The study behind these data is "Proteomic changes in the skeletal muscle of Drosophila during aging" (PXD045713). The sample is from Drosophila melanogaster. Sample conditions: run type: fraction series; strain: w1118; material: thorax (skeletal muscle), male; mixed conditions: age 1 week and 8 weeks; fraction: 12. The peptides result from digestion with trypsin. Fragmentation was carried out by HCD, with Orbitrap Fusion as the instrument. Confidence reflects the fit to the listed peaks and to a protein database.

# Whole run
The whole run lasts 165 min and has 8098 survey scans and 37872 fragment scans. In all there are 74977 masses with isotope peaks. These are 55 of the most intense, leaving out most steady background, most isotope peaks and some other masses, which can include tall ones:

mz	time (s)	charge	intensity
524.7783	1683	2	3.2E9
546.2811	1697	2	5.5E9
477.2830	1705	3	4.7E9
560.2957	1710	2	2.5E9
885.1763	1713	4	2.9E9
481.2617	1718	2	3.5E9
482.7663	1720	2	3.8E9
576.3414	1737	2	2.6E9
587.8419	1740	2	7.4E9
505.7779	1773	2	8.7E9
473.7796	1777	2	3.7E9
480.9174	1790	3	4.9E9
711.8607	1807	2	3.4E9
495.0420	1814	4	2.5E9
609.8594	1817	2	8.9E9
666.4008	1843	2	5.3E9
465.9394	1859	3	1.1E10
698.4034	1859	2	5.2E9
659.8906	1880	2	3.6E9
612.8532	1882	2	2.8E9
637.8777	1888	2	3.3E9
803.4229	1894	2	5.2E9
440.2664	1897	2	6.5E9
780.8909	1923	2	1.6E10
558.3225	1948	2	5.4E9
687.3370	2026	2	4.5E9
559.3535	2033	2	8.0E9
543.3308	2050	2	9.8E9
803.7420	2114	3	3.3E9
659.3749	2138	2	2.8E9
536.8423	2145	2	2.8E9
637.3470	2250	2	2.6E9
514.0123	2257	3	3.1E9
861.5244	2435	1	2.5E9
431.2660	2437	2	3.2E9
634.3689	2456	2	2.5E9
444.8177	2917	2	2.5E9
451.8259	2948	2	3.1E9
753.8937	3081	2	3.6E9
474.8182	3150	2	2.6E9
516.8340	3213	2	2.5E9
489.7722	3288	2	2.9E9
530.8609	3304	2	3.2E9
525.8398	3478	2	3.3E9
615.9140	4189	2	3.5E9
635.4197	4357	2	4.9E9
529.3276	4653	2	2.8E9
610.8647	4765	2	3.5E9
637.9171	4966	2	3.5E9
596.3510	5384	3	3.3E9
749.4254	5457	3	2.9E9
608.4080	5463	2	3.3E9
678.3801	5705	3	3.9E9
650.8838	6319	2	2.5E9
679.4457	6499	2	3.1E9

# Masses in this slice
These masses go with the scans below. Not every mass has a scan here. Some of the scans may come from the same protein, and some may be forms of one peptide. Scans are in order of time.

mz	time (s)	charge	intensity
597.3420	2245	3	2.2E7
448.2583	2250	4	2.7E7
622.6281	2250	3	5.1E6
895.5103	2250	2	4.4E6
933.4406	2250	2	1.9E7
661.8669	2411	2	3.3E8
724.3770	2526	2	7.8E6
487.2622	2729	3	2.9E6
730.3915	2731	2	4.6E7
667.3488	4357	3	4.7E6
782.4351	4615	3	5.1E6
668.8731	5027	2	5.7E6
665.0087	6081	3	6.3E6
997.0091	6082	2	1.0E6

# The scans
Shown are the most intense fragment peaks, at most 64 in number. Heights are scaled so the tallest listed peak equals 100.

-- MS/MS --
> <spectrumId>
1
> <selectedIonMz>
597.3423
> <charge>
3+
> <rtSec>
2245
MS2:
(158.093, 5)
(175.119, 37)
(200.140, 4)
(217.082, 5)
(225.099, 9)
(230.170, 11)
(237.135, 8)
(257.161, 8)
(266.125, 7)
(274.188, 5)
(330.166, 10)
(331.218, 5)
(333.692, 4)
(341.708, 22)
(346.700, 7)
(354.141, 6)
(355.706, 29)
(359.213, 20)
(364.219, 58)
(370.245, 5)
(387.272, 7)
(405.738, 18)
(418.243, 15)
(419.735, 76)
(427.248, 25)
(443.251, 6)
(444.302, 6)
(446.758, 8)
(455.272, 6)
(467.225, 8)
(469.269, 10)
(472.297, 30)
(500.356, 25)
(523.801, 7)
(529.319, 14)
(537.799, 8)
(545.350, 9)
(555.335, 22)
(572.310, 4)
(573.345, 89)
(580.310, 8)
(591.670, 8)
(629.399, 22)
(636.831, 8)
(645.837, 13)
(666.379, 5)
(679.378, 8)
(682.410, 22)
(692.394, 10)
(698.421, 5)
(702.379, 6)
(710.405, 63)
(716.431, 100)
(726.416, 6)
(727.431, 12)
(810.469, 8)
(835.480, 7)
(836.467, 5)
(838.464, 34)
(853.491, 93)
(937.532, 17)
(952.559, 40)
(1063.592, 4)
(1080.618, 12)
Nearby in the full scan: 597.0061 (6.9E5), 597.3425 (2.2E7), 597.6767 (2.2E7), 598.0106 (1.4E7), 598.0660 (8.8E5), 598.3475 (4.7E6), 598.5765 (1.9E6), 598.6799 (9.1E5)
Fragment ions: y1 (175.119), y2 (274.188), y3 (387.272), y4 (500.356), y5 (629.399), y6 (716.431), y7 (853.491), y7^2 (427.248), y8 (952.559), y9 (1080.618), b1 (359.213), b2 (472.297), b3 (573.345), b4 (710.405), b4^2 (355.706), b5 (838.464), b5^2 (419.735), b6 (937.532), b6^2 (469.269), b7^2 (537.799), b9^2 (645.837), b10^2 (702.379), y1-17 (158.093), y2-17 (257.161), y3-17 (370.245), y6-18 (698.421), y7-18 (835.480), y7-17 (836.467), y7-18^2 (418.243), y9-17 (1063.592), b3-18 (555.335), b4-18 (692.394), b4-18^2 (346.700), b8-18^2 (572.310), b9-18^2 (636.831), a1 (331.218), a2 (444.302), a3 (545.350), a4 (682.410), a5 (810.469), precursor-17^3 (591.670), internal-SE (217.082), internal-HS (225.099), internal-VH (237.135), internal-HQ (266.125), internal-SEI (330.166), internal-HSE (354.141), internal-SEIL (443.251), internal-HSEI (467.225), cleaved tag (230.170)
Assignment: [TMT6plex]-ELTHQVHSEILVR
Estimated confidence: 0.99
Source protein: Vinculin (Vinc, O46037)

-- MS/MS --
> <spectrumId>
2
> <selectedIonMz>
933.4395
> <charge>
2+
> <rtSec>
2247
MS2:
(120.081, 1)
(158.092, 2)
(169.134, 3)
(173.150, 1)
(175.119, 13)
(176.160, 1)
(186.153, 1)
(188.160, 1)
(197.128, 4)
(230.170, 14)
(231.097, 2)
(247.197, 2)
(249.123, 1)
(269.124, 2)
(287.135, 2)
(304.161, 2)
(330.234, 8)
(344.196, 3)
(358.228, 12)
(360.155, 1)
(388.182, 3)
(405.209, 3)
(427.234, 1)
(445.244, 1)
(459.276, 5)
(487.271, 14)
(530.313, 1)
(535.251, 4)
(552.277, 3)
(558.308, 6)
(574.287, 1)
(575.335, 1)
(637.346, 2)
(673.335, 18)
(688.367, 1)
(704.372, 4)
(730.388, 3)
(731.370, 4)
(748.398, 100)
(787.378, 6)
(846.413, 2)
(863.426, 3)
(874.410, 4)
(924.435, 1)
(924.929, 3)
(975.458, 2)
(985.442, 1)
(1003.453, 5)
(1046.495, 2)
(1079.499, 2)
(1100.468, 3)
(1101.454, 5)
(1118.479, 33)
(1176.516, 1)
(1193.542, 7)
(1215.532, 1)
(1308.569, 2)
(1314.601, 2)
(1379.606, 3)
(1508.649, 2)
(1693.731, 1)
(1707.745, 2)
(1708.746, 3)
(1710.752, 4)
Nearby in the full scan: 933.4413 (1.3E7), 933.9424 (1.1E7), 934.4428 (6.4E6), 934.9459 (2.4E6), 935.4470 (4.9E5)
Fragment ions: y1 (175.119), y2 (304.161), y3 (405.209), y4 (552.277), y6 (748.398), y7 (863.426), y9 (1079.499), y10 (1193.542), y11 (1308.569), y12 (1379.606), y13 (1508.649), b1 (358.228), b2 (487.271), b3 (558.308), b4 (673.335), b5 (787.378), b6 (874.410), b7 (1003.453), b8 (1118.479), b9 (1215.532), b10 (1314.601), y1-17 (158.092), y2-17 (287.135), y3-17 (388.182), y4-17 (535.251), y6-18 (730.388), y6-17 (731.370), y10-17 (1176.516), b7-18 (985.442), b8-18 (1100.468), b8-17 (1101.454), a1 (330.234), a2 (459.276), a3 (530.313), a6 (846.413), a7 (975.458), precursor-18^2 (924.435), precursor-17^2 (924.929), internal-PV-28 (169.134), internal-PV (197.128), internal-TE (231.097), internal-FT (249.123), internal-PVF (344.196), internal-PVFT (445.244), internal-PVFTE (574.287), Imm-F (120.081), cleaved tag (230.170)
Assignment: [TMT6plex]-QEADNSEDPVFTER
Estimated confidence: 0.99
Source protein: Vinculin (Vinc, O46037)

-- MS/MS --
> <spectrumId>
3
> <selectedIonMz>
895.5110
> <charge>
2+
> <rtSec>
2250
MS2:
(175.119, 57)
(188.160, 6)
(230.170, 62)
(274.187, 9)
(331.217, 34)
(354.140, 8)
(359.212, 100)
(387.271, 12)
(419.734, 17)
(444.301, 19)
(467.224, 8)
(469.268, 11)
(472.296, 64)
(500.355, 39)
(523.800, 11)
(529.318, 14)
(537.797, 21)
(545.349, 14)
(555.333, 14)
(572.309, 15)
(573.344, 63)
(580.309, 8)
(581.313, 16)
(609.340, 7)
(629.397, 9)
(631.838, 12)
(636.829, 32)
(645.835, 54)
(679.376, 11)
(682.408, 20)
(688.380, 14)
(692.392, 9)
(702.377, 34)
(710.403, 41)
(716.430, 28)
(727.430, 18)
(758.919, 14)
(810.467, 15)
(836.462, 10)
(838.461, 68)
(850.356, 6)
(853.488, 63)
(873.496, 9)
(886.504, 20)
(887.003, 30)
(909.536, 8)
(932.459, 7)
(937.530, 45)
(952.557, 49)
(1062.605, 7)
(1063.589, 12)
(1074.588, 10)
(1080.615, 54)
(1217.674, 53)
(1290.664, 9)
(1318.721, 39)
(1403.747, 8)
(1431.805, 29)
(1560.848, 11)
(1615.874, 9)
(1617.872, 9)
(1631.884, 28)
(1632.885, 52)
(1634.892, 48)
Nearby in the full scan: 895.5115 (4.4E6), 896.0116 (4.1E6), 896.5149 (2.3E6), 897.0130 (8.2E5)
Same neutral mass as scan 1, in a different charge state and at about the same time. The peaks in common include that scan's y2, y3, y4, y5, y6, y7, y8 and y9.
Fragment ions: y1 (175.119), y2 (274.187), y3 (387.271), y4 (500.355), y5 (629.397), y6 (716.430), y7 (853.488), y8 (952.557), y9 (1080.615), y10 (1217.674), y10^2 (609.340), y11 (1318.721), y12 (1431.805), b1 (359.212), b2 (472.296), b3 (573.344), b4 (710.403), b5 (838.461), b6 (937.530), b6^2 (469.268), b7 (1074.588), b7^2 (537.797), b8^2 (581.313), b9 (1290.664), b9^2 (645.835), b10 (1403.747), b10^2 (702.377), b11^2 (758.919), y7-17 (836.462), y9-18 (1062.605), y9-17 (1063.589), b3-18 (555.333), b4-18 (692.392), b8-18^2 (572.309), b9-18^2 (636.829), a1 (331.217), a2 (444.301), a3 (545.349), a4 (682.408), a5 (810.467), a6 (909.536), precursor-18^2 (886.504), precursor-17^2 (887.003), internal-HSE (354.140), internal-HSEI (467.224), cleaved tag (230.170)
Assignment: [TMT6plex]-ELTHQVHSEILVR
Estimated confidence: 0.99
Source protein: Vinculin (Vinc, O46037)

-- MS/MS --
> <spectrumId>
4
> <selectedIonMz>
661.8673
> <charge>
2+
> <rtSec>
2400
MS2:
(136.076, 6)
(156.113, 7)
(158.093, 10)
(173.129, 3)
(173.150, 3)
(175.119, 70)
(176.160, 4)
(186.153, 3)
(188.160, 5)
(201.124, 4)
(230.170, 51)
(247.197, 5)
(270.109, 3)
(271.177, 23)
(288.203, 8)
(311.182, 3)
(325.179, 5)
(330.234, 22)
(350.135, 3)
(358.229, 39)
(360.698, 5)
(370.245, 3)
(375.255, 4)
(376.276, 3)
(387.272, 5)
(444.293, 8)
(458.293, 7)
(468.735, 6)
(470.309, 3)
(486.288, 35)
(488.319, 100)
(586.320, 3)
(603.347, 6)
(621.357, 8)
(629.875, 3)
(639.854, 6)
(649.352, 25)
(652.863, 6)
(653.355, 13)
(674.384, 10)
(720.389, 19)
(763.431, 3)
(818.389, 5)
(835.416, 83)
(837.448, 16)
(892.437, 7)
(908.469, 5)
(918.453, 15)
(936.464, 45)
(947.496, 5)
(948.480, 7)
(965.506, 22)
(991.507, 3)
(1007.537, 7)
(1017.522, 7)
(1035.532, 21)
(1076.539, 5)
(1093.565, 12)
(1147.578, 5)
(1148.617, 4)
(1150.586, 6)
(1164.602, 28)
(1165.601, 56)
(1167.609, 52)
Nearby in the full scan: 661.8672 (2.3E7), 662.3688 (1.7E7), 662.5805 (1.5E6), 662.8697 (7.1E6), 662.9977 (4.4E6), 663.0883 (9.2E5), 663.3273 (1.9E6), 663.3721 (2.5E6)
Fragment ions: y1 (175.119), y2 (288.203), y3 (387.272), y4 (488.319), y5 (603.347), y6 (674.384), y7 (837.448), y8 (965.506), b1 (358.229), b2 (486.288), b3 (649.352), b4 (720.389), b5 (835.416), b6 (936.464), b7 (1035.532), b8 (1148.617), y1-17 (158.093), y2-17 (271.177), y3-17 (370.245), y4-18 (470.309), y5-17 (586.320), y8-18 (947.496), y8-17 (948.480), b5-17 (818.389), b6-18 (918.453), b7-18 (1017.522), a1 (330.234), a2 (458.293), a3 (621.357), a6 (908.469), a7 (1007.537), precursor-18^2 (652.863), precursor-17^2 (653.355), internal-TV-28 (173.129), internal-TV (201.124), internal-YAD (350.135), Imm-Y (136.076), cleaved tag (230.170)
Assignment: [TMT6plex]-QQYADTVLR
Estimated confidence: 0.99
Source protein: Vinculin (Vinc, O46037)

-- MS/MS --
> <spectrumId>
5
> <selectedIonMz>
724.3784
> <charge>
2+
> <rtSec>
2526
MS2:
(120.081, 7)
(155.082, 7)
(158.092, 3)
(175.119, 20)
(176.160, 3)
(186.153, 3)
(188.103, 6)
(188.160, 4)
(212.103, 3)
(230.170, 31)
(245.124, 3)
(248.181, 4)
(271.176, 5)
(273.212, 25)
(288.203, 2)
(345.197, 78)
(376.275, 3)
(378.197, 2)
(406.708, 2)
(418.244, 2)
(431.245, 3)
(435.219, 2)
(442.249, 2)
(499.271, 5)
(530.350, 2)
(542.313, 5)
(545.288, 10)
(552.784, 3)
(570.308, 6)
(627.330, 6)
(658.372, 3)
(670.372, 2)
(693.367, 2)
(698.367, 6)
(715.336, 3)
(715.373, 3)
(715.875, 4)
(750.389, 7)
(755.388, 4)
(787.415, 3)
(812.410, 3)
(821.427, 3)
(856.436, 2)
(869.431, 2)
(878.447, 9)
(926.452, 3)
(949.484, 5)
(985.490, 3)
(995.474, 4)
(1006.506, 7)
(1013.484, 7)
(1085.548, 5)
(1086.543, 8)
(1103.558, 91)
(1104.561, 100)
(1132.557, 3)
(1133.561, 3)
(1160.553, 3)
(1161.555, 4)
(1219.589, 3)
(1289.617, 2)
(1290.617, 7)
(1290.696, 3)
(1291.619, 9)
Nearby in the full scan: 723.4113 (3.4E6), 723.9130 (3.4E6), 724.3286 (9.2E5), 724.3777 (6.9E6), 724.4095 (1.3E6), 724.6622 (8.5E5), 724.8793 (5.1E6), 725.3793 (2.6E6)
Fragment ions: y1 (175.119), y2 (288.203), y7 (693.367), y8 (750.389), y9 (821.427), y10 (878.447), y11 (949.484), y12 (1006.506), y13 (1103.558), b1 (345.197), b2 (442.249), b3 (499.271), b4 (570.308), b5 (627.330), b6 (698.367), b7 (755.388), b8 (812.410), b9 (869.431), b10 (926.452), b11 (1013.484), b12 (1160.553), y1-17 (158.092), y2-17 (271.176), y3-17 (418.244), y13-18 (1085.548), b11-18 (995.474), a4 (542.313), a6 (670.372), a11 (985.490), a12 (1132.557), precursor-18^2 (715.373), internal-PG (155.082), Imm-F (120.081), cleaved tag (230.170), precursor-18^2 13C (715.875), y13 13C (1104.561), a12 13C (1133.561), b12 13C (1161.555)
Assignment: [TMT6plex]-DPGAGAGGGGSFLR
Estimated confidence: 0.99
Source protein: Uncharacterized protein, isoform G (Dmel\CG5850, M9PD30)

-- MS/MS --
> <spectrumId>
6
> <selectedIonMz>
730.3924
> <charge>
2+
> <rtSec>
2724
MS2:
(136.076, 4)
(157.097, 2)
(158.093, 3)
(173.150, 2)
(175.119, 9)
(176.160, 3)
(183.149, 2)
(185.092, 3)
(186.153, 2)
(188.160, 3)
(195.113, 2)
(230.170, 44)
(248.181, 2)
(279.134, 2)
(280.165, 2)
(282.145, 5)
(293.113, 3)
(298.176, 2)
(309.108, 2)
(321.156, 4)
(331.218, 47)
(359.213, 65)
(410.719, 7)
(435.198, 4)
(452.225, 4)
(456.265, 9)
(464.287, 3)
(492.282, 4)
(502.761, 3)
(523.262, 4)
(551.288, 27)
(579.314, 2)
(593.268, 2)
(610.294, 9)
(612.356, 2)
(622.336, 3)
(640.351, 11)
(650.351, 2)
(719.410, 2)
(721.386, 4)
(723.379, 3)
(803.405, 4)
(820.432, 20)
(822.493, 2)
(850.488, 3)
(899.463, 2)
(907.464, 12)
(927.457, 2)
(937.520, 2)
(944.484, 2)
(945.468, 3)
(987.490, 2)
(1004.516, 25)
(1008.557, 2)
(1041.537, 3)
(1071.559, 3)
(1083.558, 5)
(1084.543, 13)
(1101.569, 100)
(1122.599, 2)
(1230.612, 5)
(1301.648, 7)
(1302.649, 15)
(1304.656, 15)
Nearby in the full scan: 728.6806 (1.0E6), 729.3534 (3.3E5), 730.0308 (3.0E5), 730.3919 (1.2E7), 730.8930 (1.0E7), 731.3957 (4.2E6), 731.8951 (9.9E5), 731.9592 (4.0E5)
Fragment ions: y1 (175.119), y4 (452.225), y5 (523.262), y6 (610.294), y7 (723.379), y8 (820.432), y8^2 (410.719), y9 (907.464), y10 (1004.516), y10^2 (502.761), y11 (1101.569), y11^2 (551.288), b1 (359.213), b2 (456.265), b4 (640.351), b6 (850.488), b7 (937.520), b8 (1008.557), b10 (1122.599), y1-17 (158.093), y2-17 (321.156), y4-17 (435.198), y6-17 (593.268), y8-17 (803.405), y10-17 (987.490), y11-18 (1083.558), y11-17 (1084.543), b4-18 (622.336), a1 (331.218), a4 (612.356), a6 (822.493), precursor-18^2 (721.386), internal-PS-28 (157.097), internal-PS (185.092), internal-PP (195.113), internal-SPL-18 (280.165), internal-PPS (282.145), internal-SPL (298.176), internal-PPSPL (492.282), internal-PPSPLS (579.314), Imm-Y (136.076), cleaved tag (230.170)
Assignment: [TMT6plex]-EPPSPLSAGGYR
Estimated confidence: 0.99
Source protein: RNA-binding protein lark (lark, Q94901)

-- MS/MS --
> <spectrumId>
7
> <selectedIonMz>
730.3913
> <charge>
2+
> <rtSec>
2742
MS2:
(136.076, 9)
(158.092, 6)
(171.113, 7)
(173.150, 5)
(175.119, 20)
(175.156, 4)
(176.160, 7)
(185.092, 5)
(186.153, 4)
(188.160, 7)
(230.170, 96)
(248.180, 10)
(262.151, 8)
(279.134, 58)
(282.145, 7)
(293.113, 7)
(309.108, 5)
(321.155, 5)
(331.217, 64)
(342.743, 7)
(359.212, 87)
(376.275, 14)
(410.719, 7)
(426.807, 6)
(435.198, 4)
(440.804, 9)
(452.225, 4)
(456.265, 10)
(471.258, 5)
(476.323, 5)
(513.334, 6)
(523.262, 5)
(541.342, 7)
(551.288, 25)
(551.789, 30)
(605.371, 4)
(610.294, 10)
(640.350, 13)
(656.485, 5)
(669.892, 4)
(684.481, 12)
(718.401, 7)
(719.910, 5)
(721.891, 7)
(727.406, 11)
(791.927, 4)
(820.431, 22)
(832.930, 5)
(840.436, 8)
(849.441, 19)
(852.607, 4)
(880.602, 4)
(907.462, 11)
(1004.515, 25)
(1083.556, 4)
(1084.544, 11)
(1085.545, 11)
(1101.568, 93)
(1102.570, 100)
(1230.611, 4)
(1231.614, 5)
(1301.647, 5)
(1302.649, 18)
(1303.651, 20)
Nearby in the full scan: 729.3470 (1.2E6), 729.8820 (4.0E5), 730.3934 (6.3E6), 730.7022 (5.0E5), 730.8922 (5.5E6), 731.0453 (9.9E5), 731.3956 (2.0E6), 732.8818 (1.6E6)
The same precursor as scan 6 and at about the same time. Shared peaks include that scan's y5, y6, y8, y8^2, y9, y10, y11 and y11^2.
Fragment ions: y1 (175.119), y4 (452.225), y5 (523.262), y6 (610.294), y8 (820.431), y8^2 (410.719), y9 (907.462), y10 (1004.515), y11 (1101.568), y11^2 (551.288), b1 (359.212), b2 (456.265), b4 (640.350), y1-17 (158.092), y2-17 (321.155), y4-17 (435.198), y11-18 (1083.556), y11-17 (1084.544), a1 (331.217), internal-PS (185.092), internal-PPS (282.145), Imm-Y (136.076), cleaved tag (230.170), y11^2 13C (551.789), y11-17 13C (1085.545), y11 13C (1102.570)
Assignment: [TMT6plex]-EPPSPLSAGGYR
Estimated confidence: 0.99
Source protein: RNA-binding protein lark (lark, Q94901)

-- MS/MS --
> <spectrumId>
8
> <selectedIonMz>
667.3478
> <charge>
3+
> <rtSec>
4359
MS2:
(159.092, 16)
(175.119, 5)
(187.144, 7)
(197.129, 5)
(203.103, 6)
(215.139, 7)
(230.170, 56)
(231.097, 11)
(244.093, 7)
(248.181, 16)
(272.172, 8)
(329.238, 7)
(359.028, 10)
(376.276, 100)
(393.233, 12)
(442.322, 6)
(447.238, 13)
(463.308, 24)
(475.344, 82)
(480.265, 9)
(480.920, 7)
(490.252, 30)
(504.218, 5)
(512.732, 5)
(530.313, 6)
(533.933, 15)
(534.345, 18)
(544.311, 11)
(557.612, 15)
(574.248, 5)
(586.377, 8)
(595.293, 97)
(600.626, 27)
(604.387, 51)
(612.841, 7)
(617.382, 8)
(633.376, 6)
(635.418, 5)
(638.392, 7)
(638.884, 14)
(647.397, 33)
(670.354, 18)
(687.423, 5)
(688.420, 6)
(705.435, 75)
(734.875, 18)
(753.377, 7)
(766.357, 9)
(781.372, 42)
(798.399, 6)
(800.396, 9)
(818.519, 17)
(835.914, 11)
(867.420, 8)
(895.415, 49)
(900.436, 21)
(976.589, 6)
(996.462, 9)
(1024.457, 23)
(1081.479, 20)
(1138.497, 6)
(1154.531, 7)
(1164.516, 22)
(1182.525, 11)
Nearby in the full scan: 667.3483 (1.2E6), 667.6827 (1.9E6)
Fragment ions: y1 (376.276), y2 (475.344), y3 (604.387), y4 (705.435), y5 (818.519), y7 (976.589), b1 (393.233), b2 (480.265), b3 (595.293), b4 (781.372), b5 (895.415), b6 (1024.457), b7 (1081.479), b8 (1182.525), y3-18 (586.377), y4-18 (687.423), y8-18^2 (544.311), b8-18 (1164.516), a4 (753.377), a5 (867.420), a6 (996.462), a8 (1154.531), internal-TL-28 (187.144), internal-TL-18 (197.129), internal-TE-28 (203.103), internal-TL (215.139), internal-TE (231.097), internal-NE (244.093), Imm-W (159.092), cleaved tag (230.170)
Assignment: [TMT6plex]-YSDWNEGTLTEVK[TMT6plex]
Estimated confidence: 0.99
Source protein: Endoribonuclease Dcr-2 (Dcr-2, A1ZAW0)

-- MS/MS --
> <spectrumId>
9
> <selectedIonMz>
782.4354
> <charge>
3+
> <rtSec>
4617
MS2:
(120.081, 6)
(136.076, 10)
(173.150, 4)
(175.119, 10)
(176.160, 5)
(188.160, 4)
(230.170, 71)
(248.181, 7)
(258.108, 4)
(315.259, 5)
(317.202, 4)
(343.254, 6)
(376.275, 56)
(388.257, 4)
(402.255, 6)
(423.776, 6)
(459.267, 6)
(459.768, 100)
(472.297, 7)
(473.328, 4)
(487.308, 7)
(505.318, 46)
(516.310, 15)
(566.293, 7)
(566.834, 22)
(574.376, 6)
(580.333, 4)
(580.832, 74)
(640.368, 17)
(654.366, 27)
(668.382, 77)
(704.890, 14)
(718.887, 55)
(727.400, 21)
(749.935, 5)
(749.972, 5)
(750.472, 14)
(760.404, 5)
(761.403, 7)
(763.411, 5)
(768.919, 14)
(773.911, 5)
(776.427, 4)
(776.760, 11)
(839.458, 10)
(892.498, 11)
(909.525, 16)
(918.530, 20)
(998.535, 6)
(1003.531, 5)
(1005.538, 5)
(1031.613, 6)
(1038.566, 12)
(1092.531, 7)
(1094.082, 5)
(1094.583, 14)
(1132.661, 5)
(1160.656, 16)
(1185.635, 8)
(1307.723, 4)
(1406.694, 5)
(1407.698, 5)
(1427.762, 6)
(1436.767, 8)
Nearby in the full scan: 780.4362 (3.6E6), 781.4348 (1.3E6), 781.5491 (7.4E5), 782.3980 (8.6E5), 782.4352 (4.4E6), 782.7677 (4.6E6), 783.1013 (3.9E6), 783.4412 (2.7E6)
Fragment ions: y1 (376.275), y2 (505.318), y3 (668.382), y5 (909.525), y6 (1038.566), y7 (1185.635), y9 (1427.762), b1 (317.202), b3^2 (402.255), b4 (918.530), b4^2 (459.768), b5 (1031.613), b5^2 (516.310), b6 (1160.656), b6^2 (580.832), b7 (1307.723), b7^2 (654.366), b8 (1436.767), b8^2 (718.887), b10^2 (839.458), y2-18 (487.308), y5-17 (892.498), b9-18^2 (773.911), a6 (1132.661), precursor-18^3 (776.427), precursor-17^3 (776.760), internal-EQ (258.108), Imm-F (120.081), Imm-Y (136.076), cleaved tag (230.170)
Assignment: [TMT6plex]-SK[TMT6plex]EDLEFEQLYEK[TMT6plex]
Estimated confidence: 0.99
Source protein: RE04053p (Upf2, Q9W3L1)

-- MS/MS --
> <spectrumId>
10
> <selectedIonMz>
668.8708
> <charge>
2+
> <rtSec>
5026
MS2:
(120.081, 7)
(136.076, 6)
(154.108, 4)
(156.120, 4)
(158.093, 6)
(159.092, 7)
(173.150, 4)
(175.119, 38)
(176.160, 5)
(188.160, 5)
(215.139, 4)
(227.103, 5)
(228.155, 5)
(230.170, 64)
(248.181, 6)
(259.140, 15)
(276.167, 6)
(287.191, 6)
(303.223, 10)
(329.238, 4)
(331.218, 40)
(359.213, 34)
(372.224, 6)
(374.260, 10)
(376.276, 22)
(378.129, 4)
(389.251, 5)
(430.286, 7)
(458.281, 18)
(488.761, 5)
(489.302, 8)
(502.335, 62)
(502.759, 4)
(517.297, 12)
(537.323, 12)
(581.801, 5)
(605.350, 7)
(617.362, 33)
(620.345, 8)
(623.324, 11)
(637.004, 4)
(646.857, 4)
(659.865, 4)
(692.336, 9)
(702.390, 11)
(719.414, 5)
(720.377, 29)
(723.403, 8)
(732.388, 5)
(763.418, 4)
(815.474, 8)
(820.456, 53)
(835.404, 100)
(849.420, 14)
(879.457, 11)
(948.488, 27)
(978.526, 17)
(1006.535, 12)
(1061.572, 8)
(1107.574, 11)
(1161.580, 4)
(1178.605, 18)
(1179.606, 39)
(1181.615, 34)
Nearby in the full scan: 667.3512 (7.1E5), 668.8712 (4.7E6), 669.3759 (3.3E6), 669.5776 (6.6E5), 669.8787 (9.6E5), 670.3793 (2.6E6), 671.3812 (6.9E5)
Fragment ions: y1 (175.119), y2 (276.167), y3 (389.251), y4 (502.335), y5 (617.362), y6 (732.388), y7 (879.457), y8 (978.526), b1 (359.213), b2 (458.281), b3 (605.350), b4 (720.377), b5 (835.404), b6 (948.488), b7 (1061.572), y1-17 (158.093), y2-17 (259.140), y3-17 (372.224), a1 (331.218), a2 (430.286), precursor-18^2 (659.865), internal-LT (215.139), internal-FDD (378.129), Imm-F (120.081), cleaved tag (230.170)
Assignment: [TMT6plex]-EVFDDILTR
Estimated confidence: 0.99
Source protein: RE15216p (Dmel\CG33217, Q8MS38)

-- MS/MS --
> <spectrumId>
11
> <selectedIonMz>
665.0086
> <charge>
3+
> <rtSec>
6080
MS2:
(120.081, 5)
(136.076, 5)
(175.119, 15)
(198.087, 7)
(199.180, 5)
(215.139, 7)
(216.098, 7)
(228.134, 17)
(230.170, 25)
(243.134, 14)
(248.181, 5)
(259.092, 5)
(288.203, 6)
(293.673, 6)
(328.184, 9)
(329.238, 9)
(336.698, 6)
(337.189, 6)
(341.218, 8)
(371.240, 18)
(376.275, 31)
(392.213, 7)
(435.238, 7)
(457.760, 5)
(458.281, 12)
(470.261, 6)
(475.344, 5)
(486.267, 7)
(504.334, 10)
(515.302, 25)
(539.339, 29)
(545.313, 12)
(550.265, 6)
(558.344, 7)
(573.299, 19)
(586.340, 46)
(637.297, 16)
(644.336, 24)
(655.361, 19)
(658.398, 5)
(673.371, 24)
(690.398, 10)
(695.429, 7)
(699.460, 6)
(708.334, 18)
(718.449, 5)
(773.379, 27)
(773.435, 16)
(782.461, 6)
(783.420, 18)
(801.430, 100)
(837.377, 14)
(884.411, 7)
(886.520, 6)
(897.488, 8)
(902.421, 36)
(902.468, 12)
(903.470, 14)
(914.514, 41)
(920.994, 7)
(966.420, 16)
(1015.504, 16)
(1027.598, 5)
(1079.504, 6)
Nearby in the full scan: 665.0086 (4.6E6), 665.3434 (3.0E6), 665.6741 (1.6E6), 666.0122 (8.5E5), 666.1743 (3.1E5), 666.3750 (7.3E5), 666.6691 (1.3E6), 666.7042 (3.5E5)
Fragment ions: y1 (175.119), y2 (288.203), y3 (435.238), y4 (550.265), y5 (637.297), y6 (708.334), y7 (837.377), y8 (966.420), y9 (1079.504), b1 (329.238), b2 (458.281), b3 (515.302), b4 (586.340), b5 (673.371), b6 (801.430), b7 (914.514), b8 (1027.598), y3-64 (371.240), y4-64 (486.267), y5-64 (573.299), y6-64 (644.336), y7-64 (773.379), y8-64 (902.421), y9-64 (1015.504), b5-18 (655.361), b6-18 (783.420), b7-17 (897.488), a4 (558.344), a6 (773.435), a7 (886.520), internal-SQ-18 (198.087), internal-LE-28 (215.139), internal-SQ (216.098), internal-LE (243.134), internal-EE (259.092), cleaved tag (230.170)
Assignment: [TMT6plex]-VEGASQLLEEASDM[Oxidation]LR
Estimated confidence: 0.99
Source protein: Vinculin (Vinc, O46037)

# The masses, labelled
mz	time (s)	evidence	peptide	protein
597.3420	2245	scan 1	[TMT6plex]-ELTHQVHSEILVR	Vinc
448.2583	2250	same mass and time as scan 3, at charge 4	[TMT6plex]-ELTHQVHSEILVR	Vinc
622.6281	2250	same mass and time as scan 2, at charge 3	[TMT6plex]-QEADNSEDPVFTER	Vinc
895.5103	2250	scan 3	[TMT6plex]-ELTHQVHSEILVR	Vinc
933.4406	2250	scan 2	[TMT6plex]-QEADNSEDPVFTER	Vinc
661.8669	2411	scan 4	[TMT6plex]-QQYADTVLR	Vinc
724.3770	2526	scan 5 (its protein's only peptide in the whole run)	[TMT6plex]-DPGAGAGGGGSFLR	Uncharacterized protein, isoform G (M9PD30) (rests on one peptide)
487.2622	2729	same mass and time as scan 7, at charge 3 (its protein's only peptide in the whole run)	[TMT6plex]-EPPSPLSAGGYR	lark (rests on one peptide)
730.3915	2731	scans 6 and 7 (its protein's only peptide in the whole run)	[TMT6plex]-EPPSPLSAGGYR	lark (rests on one peptide)
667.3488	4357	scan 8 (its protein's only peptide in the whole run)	[TMT6plex]-YSDWNEGTLTEVK[TMT6plex]	Dcr-2 (rests on one peptide)
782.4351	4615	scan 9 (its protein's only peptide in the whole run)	[TMT6plex]-SK[TMT6plex]EDLEFEQLYEK[TMT6plex]	Upf2 (rests on one peptide)
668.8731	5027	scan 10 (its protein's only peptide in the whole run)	[TMT6plex]-EVFDDILTR	RE15216p (Q8MS38) (rests on one peptide)
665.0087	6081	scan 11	[TMT6plex]-VEGASQLLEEASDM[Oxidation]LR	Vinc
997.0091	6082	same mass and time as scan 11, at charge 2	[TMT6plex]-VEGASQLLEEASDM[Oxidation]LR	Vinc

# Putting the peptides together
- Scans 1, 2, 3, 4 and 11: 4 peptides of Vinculin (Vinc, O46037). These scans cover residues 80-95, 180-192, 586-594 and 655-668 of its 961 residues.